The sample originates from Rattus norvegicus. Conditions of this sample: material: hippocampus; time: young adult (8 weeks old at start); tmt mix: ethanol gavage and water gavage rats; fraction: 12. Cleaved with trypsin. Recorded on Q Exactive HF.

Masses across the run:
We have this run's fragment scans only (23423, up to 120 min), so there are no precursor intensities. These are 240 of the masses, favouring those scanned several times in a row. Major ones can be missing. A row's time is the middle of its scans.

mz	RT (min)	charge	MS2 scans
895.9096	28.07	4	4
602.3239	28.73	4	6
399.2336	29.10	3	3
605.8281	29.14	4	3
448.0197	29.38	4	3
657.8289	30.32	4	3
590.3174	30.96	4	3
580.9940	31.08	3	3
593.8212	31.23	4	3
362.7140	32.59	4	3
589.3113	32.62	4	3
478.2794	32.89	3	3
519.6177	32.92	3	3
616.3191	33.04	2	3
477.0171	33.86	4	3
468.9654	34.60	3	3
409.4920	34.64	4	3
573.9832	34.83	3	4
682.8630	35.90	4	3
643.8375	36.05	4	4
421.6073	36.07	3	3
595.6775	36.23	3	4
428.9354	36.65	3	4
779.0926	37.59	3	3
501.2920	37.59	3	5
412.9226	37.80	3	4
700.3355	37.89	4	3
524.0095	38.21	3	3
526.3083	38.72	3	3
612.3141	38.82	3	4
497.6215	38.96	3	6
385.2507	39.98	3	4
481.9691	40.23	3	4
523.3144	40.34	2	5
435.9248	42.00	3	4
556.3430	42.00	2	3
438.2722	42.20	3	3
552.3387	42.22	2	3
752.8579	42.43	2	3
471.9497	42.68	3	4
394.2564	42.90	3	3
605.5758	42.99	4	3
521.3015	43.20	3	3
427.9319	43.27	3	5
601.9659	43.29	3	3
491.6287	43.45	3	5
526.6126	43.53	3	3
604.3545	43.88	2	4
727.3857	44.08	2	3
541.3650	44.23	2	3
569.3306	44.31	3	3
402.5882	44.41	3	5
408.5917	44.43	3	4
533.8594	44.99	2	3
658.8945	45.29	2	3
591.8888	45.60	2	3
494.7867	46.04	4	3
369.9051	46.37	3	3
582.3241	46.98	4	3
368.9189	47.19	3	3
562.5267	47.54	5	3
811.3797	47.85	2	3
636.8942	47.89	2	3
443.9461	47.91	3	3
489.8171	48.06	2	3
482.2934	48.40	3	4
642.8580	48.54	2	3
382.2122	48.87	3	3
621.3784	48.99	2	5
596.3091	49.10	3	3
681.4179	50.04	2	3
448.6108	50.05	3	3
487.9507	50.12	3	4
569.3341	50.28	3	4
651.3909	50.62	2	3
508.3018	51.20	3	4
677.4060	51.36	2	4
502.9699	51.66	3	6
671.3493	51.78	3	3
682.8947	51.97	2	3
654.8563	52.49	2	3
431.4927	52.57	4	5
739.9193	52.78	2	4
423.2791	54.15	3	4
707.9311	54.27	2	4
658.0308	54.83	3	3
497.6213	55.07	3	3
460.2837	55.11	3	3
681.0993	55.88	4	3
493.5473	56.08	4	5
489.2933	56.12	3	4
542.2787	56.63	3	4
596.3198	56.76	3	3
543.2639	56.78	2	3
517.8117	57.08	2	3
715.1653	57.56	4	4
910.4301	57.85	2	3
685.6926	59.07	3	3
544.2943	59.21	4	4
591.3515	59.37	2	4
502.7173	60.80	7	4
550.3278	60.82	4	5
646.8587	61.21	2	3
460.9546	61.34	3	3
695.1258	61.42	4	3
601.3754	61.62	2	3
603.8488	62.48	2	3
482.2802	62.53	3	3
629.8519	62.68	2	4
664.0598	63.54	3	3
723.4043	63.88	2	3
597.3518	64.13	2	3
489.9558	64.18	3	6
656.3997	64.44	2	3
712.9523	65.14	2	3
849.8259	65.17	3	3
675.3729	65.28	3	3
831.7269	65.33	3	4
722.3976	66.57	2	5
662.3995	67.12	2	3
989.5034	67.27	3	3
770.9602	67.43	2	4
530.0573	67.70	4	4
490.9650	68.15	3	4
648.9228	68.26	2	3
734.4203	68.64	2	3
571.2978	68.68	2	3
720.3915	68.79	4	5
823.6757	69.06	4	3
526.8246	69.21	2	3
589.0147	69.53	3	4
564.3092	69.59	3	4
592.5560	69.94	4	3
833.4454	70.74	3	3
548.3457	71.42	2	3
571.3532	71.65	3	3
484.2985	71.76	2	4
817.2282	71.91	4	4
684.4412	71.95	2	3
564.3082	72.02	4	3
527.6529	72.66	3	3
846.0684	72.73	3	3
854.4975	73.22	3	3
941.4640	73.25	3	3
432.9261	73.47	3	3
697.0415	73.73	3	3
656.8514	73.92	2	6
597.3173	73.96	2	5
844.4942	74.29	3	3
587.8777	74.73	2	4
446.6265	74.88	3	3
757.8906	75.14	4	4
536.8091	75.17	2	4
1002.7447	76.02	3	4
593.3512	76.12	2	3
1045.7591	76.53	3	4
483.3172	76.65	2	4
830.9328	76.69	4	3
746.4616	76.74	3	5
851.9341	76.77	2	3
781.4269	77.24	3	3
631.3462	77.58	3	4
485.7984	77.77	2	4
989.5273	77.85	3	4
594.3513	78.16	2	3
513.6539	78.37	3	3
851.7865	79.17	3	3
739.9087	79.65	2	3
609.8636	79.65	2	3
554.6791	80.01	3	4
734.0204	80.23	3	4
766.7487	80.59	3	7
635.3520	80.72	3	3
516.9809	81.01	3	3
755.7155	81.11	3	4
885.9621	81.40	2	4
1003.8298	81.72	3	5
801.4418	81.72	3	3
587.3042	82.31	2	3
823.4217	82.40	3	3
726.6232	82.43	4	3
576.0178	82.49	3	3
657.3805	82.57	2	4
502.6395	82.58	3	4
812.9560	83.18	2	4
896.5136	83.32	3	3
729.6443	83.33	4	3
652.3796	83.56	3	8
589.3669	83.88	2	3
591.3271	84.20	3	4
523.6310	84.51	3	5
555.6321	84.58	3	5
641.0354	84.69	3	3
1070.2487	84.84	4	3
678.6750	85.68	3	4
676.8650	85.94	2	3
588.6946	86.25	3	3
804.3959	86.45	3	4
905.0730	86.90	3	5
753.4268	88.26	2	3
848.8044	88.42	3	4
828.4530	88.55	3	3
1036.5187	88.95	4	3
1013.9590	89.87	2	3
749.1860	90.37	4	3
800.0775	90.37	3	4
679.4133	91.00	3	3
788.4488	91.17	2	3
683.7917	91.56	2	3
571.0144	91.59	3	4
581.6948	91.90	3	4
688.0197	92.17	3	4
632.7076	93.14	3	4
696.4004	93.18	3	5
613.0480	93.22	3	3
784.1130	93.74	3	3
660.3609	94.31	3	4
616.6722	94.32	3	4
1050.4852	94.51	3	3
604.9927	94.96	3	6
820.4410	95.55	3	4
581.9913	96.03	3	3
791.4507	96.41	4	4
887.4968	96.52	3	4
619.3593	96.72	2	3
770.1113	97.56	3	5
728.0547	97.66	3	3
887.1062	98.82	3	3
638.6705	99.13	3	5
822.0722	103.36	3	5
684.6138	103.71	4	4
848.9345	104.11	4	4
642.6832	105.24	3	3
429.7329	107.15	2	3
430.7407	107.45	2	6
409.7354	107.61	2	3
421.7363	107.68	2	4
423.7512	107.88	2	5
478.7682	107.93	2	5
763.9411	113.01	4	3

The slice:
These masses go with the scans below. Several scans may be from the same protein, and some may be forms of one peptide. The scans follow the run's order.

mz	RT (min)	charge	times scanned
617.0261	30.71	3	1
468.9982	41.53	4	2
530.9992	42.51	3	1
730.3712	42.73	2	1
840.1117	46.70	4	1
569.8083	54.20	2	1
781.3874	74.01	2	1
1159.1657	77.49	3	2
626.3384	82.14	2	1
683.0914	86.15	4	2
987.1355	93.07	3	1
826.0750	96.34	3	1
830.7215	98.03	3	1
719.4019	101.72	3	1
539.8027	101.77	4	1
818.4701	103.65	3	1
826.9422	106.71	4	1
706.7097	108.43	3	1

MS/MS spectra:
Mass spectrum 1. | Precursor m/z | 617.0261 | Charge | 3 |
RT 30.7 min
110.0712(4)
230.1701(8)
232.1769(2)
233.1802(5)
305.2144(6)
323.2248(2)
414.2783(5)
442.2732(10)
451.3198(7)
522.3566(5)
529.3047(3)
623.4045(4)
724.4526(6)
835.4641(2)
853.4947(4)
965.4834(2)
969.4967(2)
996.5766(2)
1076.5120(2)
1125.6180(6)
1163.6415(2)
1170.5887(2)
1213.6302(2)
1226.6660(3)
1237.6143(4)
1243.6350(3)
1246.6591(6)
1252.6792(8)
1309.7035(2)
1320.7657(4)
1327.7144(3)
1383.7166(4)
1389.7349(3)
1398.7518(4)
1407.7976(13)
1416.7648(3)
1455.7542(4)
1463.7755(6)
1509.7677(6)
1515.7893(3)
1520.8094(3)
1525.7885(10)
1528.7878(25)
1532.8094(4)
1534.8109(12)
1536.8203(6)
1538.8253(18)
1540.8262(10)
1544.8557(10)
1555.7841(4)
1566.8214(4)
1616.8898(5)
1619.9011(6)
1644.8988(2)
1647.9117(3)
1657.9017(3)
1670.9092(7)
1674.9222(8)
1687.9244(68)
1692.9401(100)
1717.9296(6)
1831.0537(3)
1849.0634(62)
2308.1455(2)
Annotation: -
Leading candidate: unidentified

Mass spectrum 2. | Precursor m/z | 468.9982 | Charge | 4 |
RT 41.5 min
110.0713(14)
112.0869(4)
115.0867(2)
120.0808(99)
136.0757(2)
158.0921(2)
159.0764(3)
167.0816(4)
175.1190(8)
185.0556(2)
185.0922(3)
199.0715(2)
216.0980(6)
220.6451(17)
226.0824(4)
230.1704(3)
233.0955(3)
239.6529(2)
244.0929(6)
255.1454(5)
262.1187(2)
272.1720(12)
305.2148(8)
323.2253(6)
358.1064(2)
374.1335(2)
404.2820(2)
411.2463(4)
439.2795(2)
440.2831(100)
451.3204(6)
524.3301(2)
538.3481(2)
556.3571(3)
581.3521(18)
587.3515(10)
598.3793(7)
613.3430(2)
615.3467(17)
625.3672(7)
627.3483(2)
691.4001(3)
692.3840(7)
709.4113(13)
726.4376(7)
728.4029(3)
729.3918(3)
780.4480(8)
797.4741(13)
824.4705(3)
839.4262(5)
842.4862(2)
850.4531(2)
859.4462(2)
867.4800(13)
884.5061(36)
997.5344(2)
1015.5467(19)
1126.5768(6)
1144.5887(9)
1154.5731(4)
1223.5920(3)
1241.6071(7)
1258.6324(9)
Annotation: a1 (440.2831) | imm F (120.0808) | y8 (884.5061) | y9 (1015.5467) | y5-17 (581.3521) | b2 (615.3467) | y8-17 (867.4800) | y6-17 (709.4113) | y7 (797.4741) | y2 (272.1720) | a2 (587.3515) | y11 (1258.6324) | y10 (1144.5887) | y1 (175.1190) | intact tag (305.2148) | y7-17 (780.4480) | y11-17 (1241.6071) | y5 (598.3793) | y6 (726.4376) | y10-18 (1126.5768) | internal NE-28 (216.0980) | internal NE (244.0929) | y2-17 (255.1454) | internal NE-18 (226.0824) | imm R-17 (112.0869) | y3-17 (411.2463) | internal SA (159.0764) | b3 (729.3918) | imm Y (136.0757) | y4-17 (524.3301) | internal FN (262.1187) | y1-17 (158.0921) | y9-18 (997.5344)
Leading candidate: (tmtpro)-YFNEMSAQGLRPR
Est. probability: 99%
Protein: Coiled-coil domain containing 6 (Ccdc6, D4AEK9)

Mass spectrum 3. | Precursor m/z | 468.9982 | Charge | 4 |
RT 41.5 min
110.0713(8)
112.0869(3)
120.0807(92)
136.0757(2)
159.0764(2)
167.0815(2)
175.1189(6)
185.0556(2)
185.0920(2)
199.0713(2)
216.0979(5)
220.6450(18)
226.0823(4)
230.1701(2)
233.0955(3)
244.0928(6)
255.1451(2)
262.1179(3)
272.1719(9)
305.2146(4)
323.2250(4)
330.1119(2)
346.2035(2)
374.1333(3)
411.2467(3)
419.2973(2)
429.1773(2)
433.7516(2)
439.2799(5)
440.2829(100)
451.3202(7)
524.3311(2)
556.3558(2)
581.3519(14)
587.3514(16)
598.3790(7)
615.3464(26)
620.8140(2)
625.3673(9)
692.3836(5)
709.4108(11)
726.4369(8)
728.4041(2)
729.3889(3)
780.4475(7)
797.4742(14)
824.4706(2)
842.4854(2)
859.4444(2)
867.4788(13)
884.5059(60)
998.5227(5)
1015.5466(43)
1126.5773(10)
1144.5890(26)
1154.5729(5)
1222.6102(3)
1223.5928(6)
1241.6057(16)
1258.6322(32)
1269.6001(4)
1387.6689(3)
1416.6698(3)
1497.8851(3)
The same precursor as scan 2 and at about the same time. Shared peaks include scan 2's y2, y5, y6, y7, y8, y9, y10 and y11.
Annotation: a1 (440.2829) | imm F (120.0807) | y8 (884.5059) | y9 (1015.5466) | y11 (1258.6322) | b2 (615.3464) | y10 (1144.5890) | y11-17 (1241.6057) | a2 (587.3514) | y5-17 (581.3519) | y7 (797.4742) | y8-17 (867.4788) | y6-17 (709.4108) | y10-18 (1126.5773) | y2 (272.1719) | y6 (726.4369) | y7-17 (780.4475) | y5 (598.3790) | internal NE (244.0928) | y1 (175.1189) | internal NE-28 (216.0979) | y9-17 (998.5227) | intact tag (305.2146) | internal NE-18 (226.0823) | b3 (729.3889) | y3-17 (411.2467) | internal FN (262.1179) | imm R-17 (112.0869) | y2-17 (255.1451) | internal SA (159.0764) | y8-18^2 (433.7516) | y11-18^2 (620.8140) | imm Y (136.0757) | y4-17 (524.3311)
Leading candidate: (tmtpro)-YFNEMSAQGLRPR
Est. probability: 99%
Protein: Coiled-coil domain containing 6 (Ccdc6, D4AEK9)

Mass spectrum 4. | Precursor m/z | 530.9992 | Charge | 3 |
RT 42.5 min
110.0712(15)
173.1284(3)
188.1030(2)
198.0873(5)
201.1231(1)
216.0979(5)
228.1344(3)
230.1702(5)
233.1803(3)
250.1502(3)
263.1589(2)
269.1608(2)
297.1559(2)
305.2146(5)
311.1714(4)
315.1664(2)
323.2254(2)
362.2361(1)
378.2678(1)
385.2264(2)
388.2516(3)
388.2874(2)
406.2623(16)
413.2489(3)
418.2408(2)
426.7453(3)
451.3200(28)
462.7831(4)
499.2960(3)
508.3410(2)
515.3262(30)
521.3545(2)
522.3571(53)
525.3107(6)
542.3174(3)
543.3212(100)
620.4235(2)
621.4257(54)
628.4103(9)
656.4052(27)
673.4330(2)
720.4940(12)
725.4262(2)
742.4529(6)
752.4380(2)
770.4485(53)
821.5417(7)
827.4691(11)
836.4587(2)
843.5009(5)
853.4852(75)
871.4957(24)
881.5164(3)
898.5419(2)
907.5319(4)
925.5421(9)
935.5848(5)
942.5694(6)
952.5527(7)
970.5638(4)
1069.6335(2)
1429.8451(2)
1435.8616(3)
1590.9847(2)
Annotation: b2 (543.3212) | b5-18 (853.4852) | y3 (621.4257) | b4 (770.4485) | y2 (522.3571) | a2 (515.3262) | y1 (451.3200) | b3 (656.4052) | b5 (871.4957) | b1 (406.2623) | imm H (110.0712) | y4 (720.4940) | a3 (628.4103) | y5 (821.5417) | b6-18 (952.5527) | b2-18 (525.3107) | a4 (742.4529) | a6 (942.5694) | a5 (843.5009) | y6 (935.5848) | intact tag (305.2146) | internal NT (216.0979) | internal NT-18 (198.0873) | b6 (970.5638) | internal TV-28 (173.1284) | internal IN (228.1344) | prec (1590.9847) | internal NT-28 (188.1030) | b4-18 (752.4380) | b7 (1069.6335) | b2-18^2 (263.1589) | internal NTV-18 (297.1559) | internal NTV (315.1664) | internal TV (201.1231) | a1 (378.2678)
Leading candidate: (tmtpro)-THINTVVAK(tmtpro)
Est. probability: 99%
Protein: Reticulon-1 (Rtn1, Q64548)

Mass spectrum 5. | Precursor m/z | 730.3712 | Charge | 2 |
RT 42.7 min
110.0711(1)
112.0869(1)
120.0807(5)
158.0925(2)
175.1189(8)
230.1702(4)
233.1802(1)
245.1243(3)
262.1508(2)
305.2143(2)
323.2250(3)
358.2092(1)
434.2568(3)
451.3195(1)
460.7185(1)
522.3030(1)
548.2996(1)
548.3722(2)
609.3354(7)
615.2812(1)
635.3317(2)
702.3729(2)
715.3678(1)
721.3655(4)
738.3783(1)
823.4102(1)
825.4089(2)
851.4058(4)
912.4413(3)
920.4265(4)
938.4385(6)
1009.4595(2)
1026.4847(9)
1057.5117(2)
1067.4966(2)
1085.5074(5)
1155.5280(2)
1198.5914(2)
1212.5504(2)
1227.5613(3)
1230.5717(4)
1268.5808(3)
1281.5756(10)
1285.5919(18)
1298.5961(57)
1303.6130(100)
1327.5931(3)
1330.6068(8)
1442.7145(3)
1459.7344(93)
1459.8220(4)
Annotation: prec (1459.7344) | y9 (1026.4847) | y1 (175.1189) | y5 (609.3354) | b6 (938.4385) | b7 (1085.5074) | imm F (120.0807) | prec-18^2 (721.3655) | b5 (851.4058) | b6-18 (920.4265) | y8 (912.4413) | b1 (434.2568) | y2-17 (245.1243) | a7 (1057.5117) | y9-17 (1009.4595) | b8 (1198.5914) | b7-18 (1067.4966) | intact tag (305.2143) | y7 (825.4089) | y1-17 (158.0925) | b3 (635.3317) | y2 (262.1508) | imm R-17 (112.0869) | b2 (548.2996) | y3-17 (358.2092) | a5 (823.4102) | y6 (738.3783) | y4 (522.3030)
Leading candidate: (tmtpro)-ENSSESFISR
Est. probability: 99%
Protein: Ankyrin repeat and FYVE domain containing 1 (Ankfy1, A0A8I5Y6Q8)

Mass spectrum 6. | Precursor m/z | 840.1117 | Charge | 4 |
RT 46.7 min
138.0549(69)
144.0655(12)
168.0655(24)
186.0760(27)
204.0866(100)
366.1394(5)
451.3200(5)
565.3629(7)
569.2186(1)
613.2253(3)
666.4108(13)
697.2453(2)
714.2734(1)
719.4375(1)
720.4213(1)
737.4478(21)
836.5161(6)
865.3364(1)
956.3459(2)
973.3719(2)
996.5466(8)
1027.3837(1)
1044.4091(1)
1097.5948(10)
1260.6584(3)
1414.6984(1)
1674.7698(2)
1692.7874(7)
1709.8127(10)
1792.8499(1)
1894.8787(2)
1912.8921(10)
Annotation: -
Leading candidate: unidentified

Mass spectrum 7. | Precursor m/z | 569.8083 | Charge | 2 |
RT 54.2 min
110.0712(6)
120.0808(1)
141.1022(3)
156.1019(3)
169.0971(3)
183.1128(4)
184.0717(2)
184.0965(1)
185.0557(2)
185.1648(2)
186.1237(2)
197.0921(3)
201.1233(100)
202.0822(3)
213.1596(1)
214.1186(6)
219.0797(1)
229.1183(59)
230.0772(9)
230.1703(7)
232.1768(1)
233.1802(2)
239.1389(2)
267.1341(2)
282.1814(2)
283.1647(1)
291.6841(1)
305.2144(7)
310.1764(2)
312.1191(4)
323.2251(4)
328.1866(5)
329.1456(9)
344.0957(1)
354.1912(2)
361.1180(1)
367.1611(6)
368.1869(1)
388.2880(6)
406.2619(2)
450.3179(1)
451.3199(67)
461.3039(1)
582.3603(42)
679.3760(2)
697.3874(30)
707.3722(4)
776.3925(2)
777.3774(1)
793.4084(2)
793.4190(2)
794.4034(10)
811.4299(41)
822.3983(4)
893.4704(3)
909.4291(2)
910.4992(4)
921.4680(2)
Annotation: a2 (201.1233) | y1 (451.3199) | b2 (229.1183) | y2 (582.3603) | y4 (811.4299) | y3 (697.3874) | y4-17 (794.4034) | internal VND (329.1456) | internal ND (230.0772) | intact tag (305.2144) | internal VN (214.1186) | b3 (328.1866) | y5 (910.4992) | internal ND-28 (202.0822) | y5-17 (893.4704) | y4-18 (793.4190) | y3-18 (679.3760) | internal LV-28 (185.1648) | internal VN-28 (186.1237) | b3-18 (310.1764) | internal LV (213.1596) | internal NDM (361.1180)
Leading candidate: DLVNDMK(tmtpro)
Est. probability: 98%
Protein: Annexin A5 (Anxa5, P14668)

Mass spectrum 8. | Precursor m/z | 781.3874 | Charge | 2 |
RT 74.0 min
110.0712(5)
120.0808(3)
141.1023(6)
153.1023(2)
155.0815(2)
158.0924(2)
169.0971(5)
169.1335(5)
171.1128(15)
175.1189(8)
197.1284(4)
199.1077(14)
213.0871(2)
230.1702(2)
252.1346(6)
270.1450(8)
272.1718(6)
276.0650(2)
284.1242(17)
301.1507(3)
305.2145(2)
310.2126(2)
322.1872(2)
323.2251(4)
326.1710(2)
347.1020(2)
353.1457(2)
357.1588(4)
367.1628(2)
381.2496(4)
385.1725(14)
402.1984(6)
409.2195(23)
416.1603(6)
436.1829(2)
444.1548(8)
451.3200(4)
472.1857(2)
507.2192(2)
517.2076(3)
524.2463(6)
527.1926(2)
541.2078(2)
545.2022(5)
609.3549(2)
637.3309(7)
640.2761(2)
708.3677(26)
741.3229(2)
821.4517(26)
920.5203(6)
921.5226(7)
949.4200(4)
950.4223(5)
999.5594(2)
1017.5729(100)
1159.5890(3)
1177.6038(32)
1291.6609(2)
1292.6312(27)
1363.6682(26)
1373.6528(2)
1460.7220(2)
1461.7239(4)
Annotation: -
Leading candidate: no reliable match

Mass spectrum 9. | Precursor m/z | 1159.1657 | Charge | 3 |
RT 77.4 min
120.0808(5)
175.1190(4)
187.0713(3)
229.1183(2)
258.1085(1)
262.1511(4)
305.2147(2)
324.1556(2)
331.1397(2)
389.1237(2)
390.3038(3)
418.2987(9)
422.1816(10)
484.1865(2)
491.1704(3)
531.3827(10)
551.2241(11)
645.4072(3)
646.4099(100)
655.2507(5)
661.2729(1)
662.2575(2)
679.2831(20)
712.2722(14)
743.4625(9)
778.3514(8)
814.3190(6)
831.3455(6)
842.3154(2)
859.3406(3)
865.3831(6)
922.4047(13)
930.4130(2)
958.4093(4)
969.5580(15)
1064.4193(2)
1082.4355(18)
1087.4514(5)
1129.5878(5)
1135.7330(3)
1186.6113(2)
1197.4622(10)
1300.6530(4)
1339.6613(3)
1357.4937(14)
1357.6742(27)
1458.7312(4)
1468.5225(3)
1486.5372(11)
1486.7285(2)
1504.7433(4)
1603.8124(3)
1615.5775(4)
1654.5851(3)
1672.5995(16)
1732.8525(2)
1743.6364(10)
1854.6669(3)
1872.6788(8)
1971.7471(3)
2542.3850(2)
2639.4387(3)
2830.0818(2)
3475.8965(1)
Annotation: b3 (646.4099) | b10 (1357.6742) | y5 (679.2831) | y9 (1082.4355) | y14 (1672.5995) | b6 (969.5580) | y11 (1357.4937) | y8 (922.4047) | y4 (551.2241) | y12 (1486.5372) | y10 (1197.4622) | y3 (422.1816) | b2 (531.3827) | y15 (1743.6364) | b1 (418.2987) | b4 (743.4625) | y6 (778.3514) | y16 (1872.6788) | y7 (865.3831) | b7 (1129.5878) | imm F (120.0808) | internal PPEC(cam)GN (655.2507) | y13 (1615.5775) | y2 (262.1511) | y1 (175.1190) | b11 (1504.7433) | b9 (1300.6530) | b10-18 (1339.6613) | y17 (1971.7471) | a1 (390.3038) | y16-18 (1854.6669) | y12-18 (1468.5225) | b12 (1603.8124) | internal GE (187.0713) | y14-18 (1654.5851) | y25 (2830.0818) | y5-17 (662.2575) | b11-18 (1486.7285) | b8 (1186.6113) | internal PPE (324.1556) | intact tag (305.2147) | internal PPEC(cam) (484.1865) | internal LD (229.1183) | b13 (1732.8525) | y9-18 (1064.4193) | internal C(cam)GNG (389.1237) | y5-18^2 (331.1397) | internal QE (258.1085) | y5-18 (661.2729)
Leading candidate: (tmtpro)-LLDPPEC(cam)GNGFVEAGEEC(cam)DC(cam)GSVQEC(cam)SR
Est. probability: 99%
Protein: ADAM metallopeptidase domain 11 (Adam11, D4A6U1)

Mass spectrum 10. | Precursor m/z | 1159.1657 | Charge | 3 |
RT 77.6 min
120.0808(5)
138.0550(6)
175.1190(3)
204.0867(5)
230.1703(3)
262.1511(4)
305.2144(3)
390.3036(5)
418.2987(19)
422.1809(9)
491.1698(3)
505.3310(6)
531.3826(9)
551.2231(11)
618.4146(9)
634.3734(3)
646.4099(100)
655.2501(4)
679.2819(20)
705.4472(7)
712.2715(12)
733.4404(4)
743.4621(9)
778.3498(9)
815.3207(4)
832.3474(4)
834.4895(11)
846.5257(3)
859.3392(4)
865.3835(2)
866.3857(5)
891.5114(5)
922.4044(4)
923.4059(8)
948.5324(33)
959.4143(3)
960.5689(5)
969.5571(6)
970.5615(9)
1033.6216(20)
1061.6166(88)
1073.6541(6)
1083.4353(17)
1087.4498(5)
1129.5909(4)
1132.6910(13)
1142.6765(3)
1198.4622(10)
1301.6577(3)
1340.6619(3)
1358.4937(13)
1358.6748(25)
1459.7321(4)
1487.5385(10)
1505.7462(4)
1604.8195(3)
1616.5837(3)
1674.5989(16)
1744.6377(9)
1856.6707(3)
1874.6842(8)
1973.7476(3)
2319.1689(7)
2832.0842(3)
The same precursor as scan 9 and at about the same time. Shared peaks include that scan's y1, y2, y3, y4, y5, y6, y7 and y8.
Annotation: b3 (646.4099) | y5 (679.2819) | b1 (418.2987) | y24-17^2 (1358.4937) | y4 (551.2231) | b2 (531.3826) | y3 (422.1809) | a3 (618.4146) | b4 (743.4621) | y6 (778.3498) | b6 (969.5571) | a1 (390.3036) | imm F (120.0808) | y2 (262.1511) | b7 (1129.5909) | y8 (922.4044) | internal PPEC(cam)GN (655.2501) | y1 (175.1190) | intact tag (305.2144) | y7 (865.3835)
Leading candidate: (tmtpro)-LLDPPEC(cam)GNGFVEAGEEC(cam)DC(cam)GSVQEC(cam)SR
Est. probability: 99%
Protein: ADAM metallopeptidase domain 11 (Adam11, D4A6U1)

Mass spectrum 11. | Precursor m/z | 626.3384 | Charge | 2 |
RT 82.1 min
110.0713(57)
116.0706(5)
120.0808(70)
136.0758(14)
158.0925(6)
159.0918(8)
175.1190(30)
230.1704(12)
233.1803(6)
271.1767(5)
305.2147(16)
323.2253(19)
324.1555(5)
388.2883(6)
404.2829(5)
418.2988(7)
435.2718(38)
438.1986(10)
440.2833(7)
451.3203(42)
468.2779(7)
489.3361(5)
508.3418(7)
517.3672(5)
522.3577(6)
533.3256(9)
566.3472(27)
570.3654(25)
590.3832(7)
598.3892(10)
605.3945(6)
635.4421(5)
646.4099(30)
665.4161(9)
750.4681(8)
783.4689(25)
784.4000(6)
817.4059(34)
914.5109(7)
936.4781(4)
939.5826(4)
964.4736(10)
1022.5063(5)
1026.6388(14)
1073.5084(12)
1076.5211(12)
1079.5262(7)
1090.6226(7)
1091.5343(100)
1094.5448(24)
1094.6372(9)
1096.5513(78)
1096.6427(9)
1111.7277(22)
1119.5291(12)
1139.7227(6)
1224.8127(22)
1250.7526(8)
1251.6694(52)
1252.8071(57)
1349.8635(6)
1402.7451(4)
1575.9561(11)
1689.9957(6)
Annotation: imm F (120.0808) | prec (1251.6694) | y3 (435.2718) | b4 (817.4059) | y1 (175.1190) | intact tag (305.2147) | imm Y (136.0758) | b5 (964.4736) | b1 (468.2779) | a1 (440.2833) | y6 (784.4000) | y1-17 (158.0925) | y2-17 (271.1767) | a5 (936.4781)
Leading candidate: (tmtpro)-YFSDFLR
Est. probability: 90%
Protein: Regulator of G-protein signaling 12 (Rgs12, O08774)

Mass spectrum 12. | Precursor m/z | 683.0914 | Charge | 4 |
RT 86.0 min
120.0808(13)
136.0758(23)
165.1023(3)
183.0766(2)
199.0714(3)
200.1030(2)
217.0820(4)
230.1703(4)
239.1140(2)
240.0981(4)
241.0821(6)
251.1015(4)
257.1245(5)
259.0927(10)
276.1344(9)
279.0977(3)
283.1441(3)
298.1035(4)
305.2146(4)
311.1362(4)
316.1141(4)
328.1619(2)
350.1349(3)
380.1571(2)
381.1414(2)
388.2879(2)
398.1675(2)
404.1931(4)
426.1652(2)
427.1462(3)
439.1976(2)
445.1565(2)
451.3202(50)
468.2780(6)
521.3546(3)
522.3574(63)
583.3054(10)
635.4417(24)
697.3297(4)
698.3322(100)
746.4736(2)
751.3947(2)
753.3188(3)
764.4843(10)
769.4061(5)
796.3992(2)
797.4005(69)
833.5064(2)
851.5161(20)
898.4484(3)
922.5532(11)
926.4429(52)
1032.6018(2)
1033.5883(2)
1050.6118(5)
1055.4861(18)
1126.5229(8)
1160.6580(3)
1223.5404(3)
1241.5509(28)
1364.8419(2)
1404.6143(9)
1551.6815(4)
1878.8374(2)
Annotation: -
Leading candidate: no peptide assigned

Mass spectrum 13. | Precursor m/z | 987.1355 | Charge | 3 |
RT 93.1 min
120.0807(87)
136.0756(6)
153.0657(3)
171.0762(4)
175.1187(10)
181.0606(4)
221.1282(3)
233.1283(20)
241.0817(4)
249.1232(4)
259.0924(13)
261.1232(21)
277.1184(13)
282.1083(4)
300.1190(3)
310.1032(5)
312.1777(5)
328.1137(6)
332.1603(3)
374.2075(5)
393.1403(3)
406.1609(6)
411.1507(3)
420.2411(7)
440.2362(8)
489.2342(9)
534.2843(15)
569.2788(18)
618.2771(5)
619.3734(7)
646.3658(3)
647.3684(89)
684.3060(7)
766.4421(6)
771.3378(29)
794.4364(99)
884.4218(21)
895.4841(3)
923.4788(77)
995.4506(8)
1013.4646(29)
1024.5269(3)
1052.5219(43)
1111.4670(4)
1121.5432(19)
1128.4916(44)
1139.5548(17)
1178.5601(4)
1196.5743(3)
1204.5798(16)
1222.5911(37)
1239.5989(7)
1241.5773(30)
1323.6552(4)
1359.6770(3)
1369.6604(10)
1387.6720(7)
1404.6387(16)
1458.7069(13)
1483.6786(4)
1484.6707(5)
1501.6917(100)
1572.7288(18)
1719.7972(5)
Annotation: y12 (1501.6917) | b4 (794.4364) | b3 (647.3684) | imm F (120.0807) | b5 (923.4788) | y9 (1128.4916) | b6 (1052.5219) | b8-18 (1222.5911) | y10 (1241.5773) | y6 (771.3378) | y8 (1013.4646) | y7 (884.4218) | internal PY (261.1232) | internal PY-28 (233.1283) | b7-18 (1121.5432) | y4 (569.2788) | y13 (1572.7288) | b7 (1139.5548) | y11 (1404.6387) | b2 (534.2843) | internal EE (259.0924) | internal FE (277.1184) | b10 (1458.7069) | y1 (175.1187) | b9-18 (1369.6604) | internal PYID (489.2342) | y8-18 (995.4506) | y3 (440.2362) | b9 (1387.6720) | y5 (684.3060) | a3 (619.3734) | b1 (420.2411) | a4 (766.4421) | internal FEE (406.1609) | imm Y (136.0756) | y12-17 (1484.6707) | y2 (312.1777) | internal PYIDE (618.2771) | y14 (1719.7972) | internal PYI (374.2075) | internal EE-18 (241.0817) | y12-18 (1483.6786) | internal TF (249.1232) | y9-17 (1111.4670) | internal APY (332.1603) | a9 (1359.6770) | a6 (1024.5269) | a5 (895.4841) | internal TF-28 (221.1282)
Leading candidate: (tmtpro)-DNLFEESTFAPYIDELSDEQHR
Est. probability: 99%
Protein: Reticulon-1 (Rtn1, Q64548)

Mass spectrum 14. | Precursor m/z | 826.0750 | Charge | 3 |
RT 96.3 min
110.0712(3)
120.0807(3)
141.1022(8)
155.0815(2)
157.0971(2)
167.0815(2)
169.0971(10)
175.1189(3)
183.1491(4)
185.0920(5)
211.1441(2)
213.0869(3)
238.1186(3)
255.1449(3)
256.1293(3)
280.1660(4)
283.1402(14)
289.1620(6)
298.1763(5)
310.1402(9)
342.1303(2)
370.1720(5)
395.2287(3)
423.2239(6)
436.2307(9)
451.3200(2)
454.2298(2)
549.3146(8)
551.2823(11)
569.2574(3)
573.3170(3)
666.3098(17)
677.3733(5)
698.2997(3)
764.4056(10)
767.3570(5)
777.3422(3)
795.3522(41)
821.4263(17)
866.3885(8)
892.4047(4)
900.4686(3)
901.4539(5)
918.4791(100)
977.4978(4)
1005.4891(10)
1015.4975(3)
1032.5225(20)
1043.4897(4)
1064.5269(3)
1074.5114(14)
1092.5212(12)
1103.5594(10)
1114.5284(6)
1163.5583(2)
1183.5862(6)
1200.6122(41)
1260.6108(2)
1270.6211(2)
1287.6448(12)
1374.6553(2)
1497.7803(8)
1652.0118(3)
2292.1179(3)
Annotation: y9 (918.4791) | y12 (1200.6122) | y10 (1032.5225) | internal PPDLQD (666.3098) | y8 (821.4263) | internal PAN (283.1402) | y13 (1287.6448) | internal PPDLQ (551.2823) | y7 (764.4056) | internal AP (169.0971) | y11 (1103.5594) | y4 (436.2307) | internal PPD (310.1402) | internal AP-28 (141.1022) | y15 (1497.7803) | y5 (549.3146) | internal PPDL (423.2239) | y3 (289.1620) | y12-17 (1183.5862) | internal SPAN (370.1720) | b2 (185.0920) | y6 (677.3733) | internal PLS (298.1763) | y9-17 (901.4539) | internal PLS-18 (280.1660) | internal PL-28 (183.1491) | y10-17 (1015.4975) | internal PD (213.0869) | y22 (2292.1179) | y9-18 (900.4686) | internal PDLQD (569.2574) | y1 (175.1189) | internal SPA (256.1293) | internal PLSP (395.2287) | imm F (120.0807) | internal SPA-18 (238.1186) | internal PDLQDE (698.2997) | internal PL (211.1441) | a2 (157.0971) | internal PG (155.0815) | internal PDLQ (454.2298) | y13-17 (1270.6211) | internal DEP (342.1303) | b2-18 (167.0815)
Leading candidate: (ac)-AAPPDLQDEPLSPANPGSQLFGGR
Est. probability: 99%
Protein: Reticulon-1 (Rtn1, Q64548)

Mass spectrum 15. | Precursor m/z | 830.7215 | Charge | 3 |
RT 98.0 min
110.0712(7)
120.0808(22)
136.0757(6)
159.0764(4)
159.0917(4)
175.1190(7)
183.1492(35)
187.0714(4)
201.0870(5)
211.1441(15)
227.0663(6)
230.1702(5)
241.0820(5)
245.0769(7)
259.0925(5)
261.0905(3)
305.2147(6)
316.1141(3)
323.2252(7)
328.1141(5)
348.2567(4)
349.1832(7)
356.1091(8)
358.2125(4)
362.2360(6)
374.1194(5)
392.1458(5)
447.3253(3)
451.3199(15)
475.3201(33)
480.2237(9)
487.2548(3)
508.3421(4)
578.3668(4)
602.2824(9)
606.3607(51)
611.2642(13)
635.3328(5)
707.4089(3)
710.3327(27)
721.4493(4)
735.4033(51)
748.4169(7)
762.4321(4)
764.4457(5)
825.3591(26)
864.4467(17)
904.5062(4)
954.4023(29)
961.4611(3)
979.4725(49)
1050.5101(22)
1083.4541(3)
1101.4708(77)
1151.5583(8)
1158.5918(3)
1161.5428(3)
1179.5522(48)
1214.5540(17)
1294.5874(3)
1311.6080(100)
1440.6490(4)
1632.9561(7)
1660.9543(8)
Annotation: y11 (1311.6080) | y9 (1101.4708) | b4 (735.4033) | b3 (606.3607) | b6 (979.4725) | b8 (1179.5522) | internal PI-28 (183.1492) | b2 (475.3201) | y8 (954.4023) | y6 (710.3327) | y7 (825.3591) | b7 (1050.5101) | imm F (120.0808) | b5 (864.4467) | y10 (1214.5540) | internal PI (211.1441) | y5 (611.2642) | internal PIFED (602.2824) | y4 (480.2237) | a8 (1151.5583) | internal EED-18 (356.1091) | y3 (349.1832) | y1 (175.1190) | internal ED (245.0769) | intact tag (305.2147) | b1 (362.2360) | internal ED-18 (227.0663) | internal EE-18 (241.0820) | internal EED (374.1194) | internal AE (201.0870) | internal FED (392.1458) | internal EE (259.0925) | internal DA-28 (159.0764) | y12 (1440.6490) | a3 (578.3668) | internal DA (187.0714) | internal PIF (358.2125) | internal EPIF (487.2548) | y9-18 (1083.4541) | a2 (447.3253) | a4 (707.4089) | b8-18 (1161.5428) | internal EDA (316.1141) | internal ME (261.0905) | y11-17 (1294.5874) | b6-18 (961.4611)
Leading candidate: (tmtpro)-GLMEEDAEPIFEDVMMSSR
Est. probability: 99%
Protein: Cohesin subunit SA (Stag1, A0A8I6ADB5)

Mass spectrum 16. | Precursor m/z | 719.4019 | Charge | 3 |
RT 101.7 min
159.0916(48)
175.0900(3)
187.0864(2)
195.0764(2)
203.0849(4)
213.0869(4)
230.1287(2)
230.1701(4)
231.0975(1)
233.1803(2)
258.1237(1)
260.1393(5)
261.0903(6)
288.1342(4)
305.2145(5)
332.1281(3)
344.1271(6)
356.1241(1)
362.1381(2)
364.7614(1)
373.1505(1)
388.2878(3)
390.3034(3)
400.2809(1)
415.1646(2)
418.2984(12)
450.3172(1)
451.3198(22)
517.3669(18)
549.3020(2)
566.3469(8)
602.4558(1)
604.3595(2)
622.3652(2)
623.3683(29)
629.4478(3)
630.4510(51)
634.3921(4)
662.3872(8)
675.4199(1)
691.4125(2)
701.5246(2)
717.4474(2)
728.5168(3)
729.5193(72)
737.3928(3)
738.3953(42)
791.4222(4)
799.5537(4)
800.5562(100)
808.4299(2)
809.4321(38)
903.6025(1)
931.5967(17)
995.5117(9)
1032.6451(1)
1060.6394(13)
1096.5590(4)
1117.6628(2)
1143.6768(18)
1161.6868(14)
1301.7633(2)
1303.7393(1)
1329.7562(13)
Annotation: b5 (800.5562) | b4 (729.5193) | b3 (630.4510) | imm W (159.0916) | y4 (738.3953) | y5 (809.4321) | y3 (623.3683) | y1 (451.3198) | b8-18 (1143.6768) | b2 (517.3669) | b6 (931.5967) | b8 (1161.6868) | b9-18 (1329.7562) | b7 (1060.6394) | b1 (418.2984) | y6 (995.5117) | y2 (566.3469) | internal ME (261.0903) | internal MET-18 (344.1271) | intact tag (305.2145) | internal TW-28 (260.1393) | internal TW (288.1342) | internal ET-18 (213.0869) | y5-18 (791.4222) | y7 (1096.5590) | internal AM (203.0849) | internal AM-28 (175.0900) | internal AME (332.1281) | a1 (390.3034) | a4 (701.5246) | internal WA-28 (230.1287) | internal MET (362.1381) | a6 (903.6025) | a3 (602.4558) | internal WA (258.1237) | a7 (1032.6451) | internal WAD (373.1505) | internal ET (231.0975)
Leading candidate: (tmtpro)-IVLVAMETWADGDK(tmtpro)
Est. probability: 99%
Protein: ADAM metallopeptidase domain 11 (Adam11, D4A6U1)

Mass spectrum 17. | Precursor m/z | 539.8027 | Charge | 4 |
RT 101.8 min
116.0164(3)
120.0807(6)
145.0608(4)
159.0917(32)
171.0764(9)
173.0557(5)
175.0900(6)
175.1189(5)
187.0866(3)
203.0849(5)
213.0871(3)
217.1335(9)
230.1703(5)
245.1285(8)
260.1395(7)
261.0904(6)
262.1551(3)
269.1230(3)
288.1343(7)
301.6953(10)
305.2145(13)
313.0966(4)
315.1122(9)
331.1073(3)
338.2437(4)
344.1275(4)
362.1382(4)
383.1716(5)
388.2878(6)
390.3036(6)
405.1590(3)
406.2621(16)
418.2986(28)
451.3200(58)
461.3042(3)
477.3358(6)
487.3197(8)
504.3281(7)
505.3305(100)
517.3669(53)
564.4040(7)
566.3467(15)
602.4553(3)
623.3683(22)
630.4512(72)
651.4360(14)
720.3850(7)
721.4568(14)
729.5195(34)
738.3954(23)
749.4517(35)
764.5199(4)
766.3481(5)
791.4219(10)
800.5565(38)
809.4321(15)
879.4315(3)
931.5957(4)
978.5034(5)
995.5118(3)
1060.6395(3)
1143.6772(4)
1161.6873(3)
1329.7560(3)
The same neutral mass as scan 16, at another charge and at about the same time. The peaks in common include that scan's b7, b8, y1, y2, y3, y4, y5 and y6.
Annotation: b3 (630.4512) | y1 (451.3200) | b2 (517.3669) | b5 (800.5565) | b4 (729.5195) | imm W (159.0917) | b1 (418.2986) | y4 (738.3954) | y3 (623.3683) | y2 (566.3467) | y5 (809.4321) | intact tag (305.2145) | y5-18 (791.4219) | y4-18 (720.3850) | internal TW (288.1343) | internal TW-28 (260.1395) | a1 (390.3036) | internal ME (261.0904) | internal AM-28 (175.0900) | internal DG (173.0557) | internal AM (203.0849) | b6 (931.5957) | internal MET-18 (344.1275) | internal DG-28 (145.0608) | b8-18 (1143.6772) | internal MET (362.1382) | y6 (995.5118) | b7 (1060.6395) | b8 (1161.6873) | b9-18 (1329.7560) | a3 (602.4553)
Leading candidate: (tmtpro)-IVLVAMETWADGDK(tmtpro)
Est. probability: 99%
Protein: ADAM metallopeptidase domain 11 (Adam11, D4A6U1)

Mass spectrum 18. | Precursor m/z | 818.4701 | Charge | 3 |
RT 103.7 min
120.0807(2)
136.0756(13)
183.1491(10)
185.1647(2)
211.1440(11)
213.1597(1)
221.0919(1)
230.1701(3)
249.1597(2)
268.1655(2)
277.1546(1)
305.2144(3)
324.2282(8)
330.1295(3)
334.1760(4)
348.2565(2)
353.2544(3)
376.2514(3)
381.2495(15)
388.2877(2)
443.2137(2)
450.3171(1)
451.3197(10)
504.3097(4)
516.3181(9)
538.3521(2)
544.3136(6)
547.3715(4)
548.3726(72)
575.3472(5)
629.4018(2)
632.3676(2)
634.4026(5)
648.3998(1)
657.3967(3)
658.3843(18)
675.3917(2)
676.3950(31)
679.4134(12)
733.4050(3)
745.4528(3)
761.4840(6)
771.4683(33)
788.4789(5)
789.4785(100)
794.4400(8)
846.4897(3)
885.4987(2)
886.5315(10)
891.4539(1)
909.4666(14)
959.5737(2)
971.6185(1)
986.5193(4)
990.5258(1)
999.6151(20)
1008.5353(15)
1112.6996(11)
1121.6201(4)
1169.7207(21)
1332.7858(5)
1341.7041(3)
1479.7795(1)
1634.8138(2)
Annotation: b5 (789.4785) | y2 (548.3726) | b5-18 (771.4683) | b4 (676.3950) | b9 (1169.7207) | b7 (999.6151) | b4-18 (658.3843) | internal PLLG (381.2495) | y6 (1008.5353) | y5 (909.4666) | imm Y (136.0756) | y3 (679.4134) | b8 (1112.6996) | internal IP (211.1440) | b6 (886.5315) | internal IP-28 (183.1491) | y1 (451.3197) | y4 (794.4400) | internal IPL (324.2282) | a5 (761.4840) | internal PLLGY (544.3136) | b3 (575.3472) | b10 (1332.7858) | internal LGY (334.1760) | y7 (1121.6201) | b2 (504.3097) | internal VDD (330.1295) | intact tag (305.2144) | b1 (376.2514) | internal PLLGYI (657.3967) | y9 (1341.7041) | internal YI-28 (249.1597) | internal IV-28 (185.1647) | internal IVDD (443.2137) | a1 (348.2565) | internal IV (213.1597) | y6-18 (990.5258) | internal YI (277.1546) | internal GY (221.0919) | y5-18 (891.4539) | a7 (971.6185) | a4 (648.3998)
Leading candidate: (tmtpro)-AQATIPLLGYIVDDMPK(tmtpro)
Est. probability: 99%
Protein: FYVE, RhoGEF and PH domain-containing protein 4 (Fgd4, O88387)

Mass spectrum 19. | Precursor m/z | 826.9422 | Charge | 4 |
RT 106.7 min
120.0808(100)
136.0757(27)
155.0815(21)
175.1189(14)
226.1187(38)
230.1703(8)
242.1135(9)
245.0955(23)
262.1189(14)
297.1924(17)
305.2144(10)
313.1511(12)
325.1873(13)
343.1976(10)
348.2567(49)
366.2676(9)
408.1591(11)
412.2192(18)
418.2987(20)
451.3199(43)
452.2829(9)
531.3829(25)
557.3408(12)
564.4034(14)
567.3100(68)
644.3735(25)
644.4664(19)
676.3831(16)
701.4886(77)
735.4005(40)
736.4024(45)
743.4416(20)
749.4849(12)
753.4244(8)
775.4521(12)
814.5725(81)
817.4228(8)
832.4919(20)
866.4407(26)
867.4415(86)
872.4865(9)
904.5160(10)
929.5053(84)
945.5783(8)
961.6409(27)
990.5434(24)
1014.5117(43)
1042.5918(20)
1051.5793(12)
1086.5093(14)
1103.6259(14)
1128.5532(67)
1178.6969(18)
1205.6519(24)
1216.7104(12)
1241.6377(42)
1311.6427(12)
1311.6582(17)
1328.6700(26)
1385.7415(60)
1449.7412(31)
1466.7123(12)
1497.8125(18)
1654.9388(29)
Annotation: imm F (120.0808) | y9 (929.5053) | b5 (814.5725) | b4 (701.4886) | y13-64 (1385.7415) | y13 (1449.7412) | imm Y (136.0757) | b6 (961.6409) | b2 (531.3829) | y6 (644.3735) | y11 (1205.6519) | y10 (1042.5918) | y7 (743.4416) | b1 (418.2987) | b3 (644.4664) | b8 (1178.6969) | y1 (175.1189) | y5 (557.3408) | internal PM(ox)Y (408.1591) | intact tag (305.2144) | y8 (872.4865)
Leading candidate: (tmtpro)-LIIGIFC(cam)GLC(cam)TGFVPM(ox)YIGEVSPTALR
Est. probability: 99%
Protein: Solute carrier family 2, facilitated glucose transporter member 3 (Slc2a3, Q07647)

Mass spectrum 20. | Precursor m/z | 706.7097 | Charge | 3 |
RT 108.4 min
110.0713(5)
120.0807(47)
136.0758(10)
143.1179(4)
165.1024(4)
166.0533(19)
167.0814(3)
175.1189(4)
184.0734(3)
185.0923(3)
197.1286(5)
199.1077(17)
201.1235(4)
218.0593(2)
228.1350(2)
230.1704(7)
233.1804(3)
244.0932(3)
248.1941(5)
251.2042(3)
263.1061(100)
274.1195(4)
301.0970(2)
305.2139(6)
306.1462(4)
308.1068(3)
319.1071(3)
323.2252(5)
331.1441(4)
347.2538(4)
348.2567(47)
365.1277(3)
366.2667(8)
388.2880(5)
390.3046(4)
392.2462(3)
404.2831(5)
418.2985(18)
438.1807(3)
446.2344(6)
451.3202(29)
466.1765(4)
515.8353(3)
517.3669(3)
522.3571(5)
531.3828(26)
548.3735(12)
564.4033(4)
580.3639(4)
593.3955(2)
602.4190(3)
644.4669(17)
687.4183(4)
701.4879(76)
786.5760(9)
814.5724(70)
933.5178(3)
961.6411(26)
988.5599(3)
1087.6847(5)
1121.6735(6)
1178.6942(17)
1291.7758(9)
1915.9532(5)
Compared with scan 19, the neutral mass is about 1186.63 Da lighter. Recurring here: scan 19's b1, b2, b3, b4, b5, b6 and b8. Shifted by that mass: that scan's y13 to 263.1061 (y2 here).
Annotation: y2 (263.1061) | b4 (701.4879) | b5 (814.5724) | imm F (120.0807) | b2 (531.3828) | b6 (961.6411) | y1 (166.0533) | b1 (418.2985) | b8 (1178.6942) | b3 (644.4669) | y2-64 (199.1077) | a5 (786.5760) | b9 (1291.7758) | b7 (1121.6735) | intact tag (305.2139) | internal VP (197.1286) | internal LC(cam) (274.1195) | a1 (390.3046) | internal TGF (306.1462) | internal C(cam)TGF (466.1765) | internal C(cam)GL (331.1441) | internal C(cam)TG (319.1071) | internal FC(cam)G (365.1277) | internal FC(cam) (308.1068) | internal C(cam)TG-18 (301.0970) | internal C(cam)G (218.0593)
Leading candidate: (tmtpro)-LIIGIFC(cam)GLC(cam)TGFVPM(ox)
Est. probability: 98%
Protein: Solute carrier family 2, facilitated glucose transporter member 3 (Slc2a3, Q07647)

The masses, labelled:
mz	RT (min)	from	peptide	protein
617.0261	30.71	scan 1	unknown	-
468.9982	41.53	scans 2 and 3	(tmtpro)-YFNEMSAQGLRPR	Ccdc6
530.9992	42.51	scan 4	(tmtpro)-THINTVVAK(tmtpro)	Rtn1
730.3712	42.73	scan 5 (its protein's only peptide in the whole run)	(tmtpro)-ENSSESFISR	Ankfy1 (rests on one peptide)
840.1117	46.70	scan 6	unknown	-
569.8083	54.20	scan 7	DLVNDMK(tmtpro)	Anxa5
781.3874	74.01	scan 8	unknown	-
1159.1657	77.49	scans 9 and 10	(tmtpro)-LLDPPEC(cam)GNGFVEAGEEC(cam)DC(cam)GSVQEC(cam)SR	Adam11
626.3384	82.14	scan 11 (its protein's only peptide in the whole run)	(tmtpro)-YFSDFLR	Rgs12 (rests on one peptide)
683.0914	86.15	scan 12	unknown	-
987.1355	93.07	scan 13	(tmtpro)-DNLFEESTFAPYIDELSDEQHR	Rtn1
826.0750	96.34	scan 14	(ac)-AAPPDLQDEPLSPANPGSQLFGGR	Rtn1
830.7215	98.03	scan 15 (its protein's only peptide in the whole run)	(tmtpro)-GLMEEDAEPIFEDVMMSSR	Stag1 (rests on one peptide)
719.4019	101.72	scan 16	(tmtpro)-IVLVAMETWADGDK(tmtpro)	Adam11
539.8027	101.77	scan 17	(tmtpro)-IVLVAMETWADGDK(tmtpro)	Adam11
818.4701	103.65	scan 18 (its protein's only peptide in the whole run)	(tmtpro)-AQATIPLLGYIVDDMPK(tmtpro)	Fgd4 (rests on one peptide)
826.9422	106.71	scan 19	(tmtpro)-LIIGIFC(cam)GLC(cam)TGFVPM(ox)YIGEVSPTALR	Slc2a3
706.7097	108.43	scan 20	(tmtpro)-LIIGIFC(cam)GLC(cam)TGFVPM(ox)	Slc2a3

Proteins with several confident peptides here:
- Scans 4, 13 and 14: 3 peptides of Reticulon-1 (Rtn1, Q64548). These scans cover residues 2-25, 250-271 and 756-764 of its 777 residues.
- Scans 9, 10, 16 and 17: 2 peptides of ADAM metallopeptidase domain 11 (Adam11, D4A6U1). These scans cover residues 250-263 and 406-433 of its 794 residues.
- Scans 19 and 20: 2 peptides of Solute carrier family 2, facilitated glucose transporter member 3 (Slc2a3, Q07647). These scans cover residues 125-151 of its 493 residues.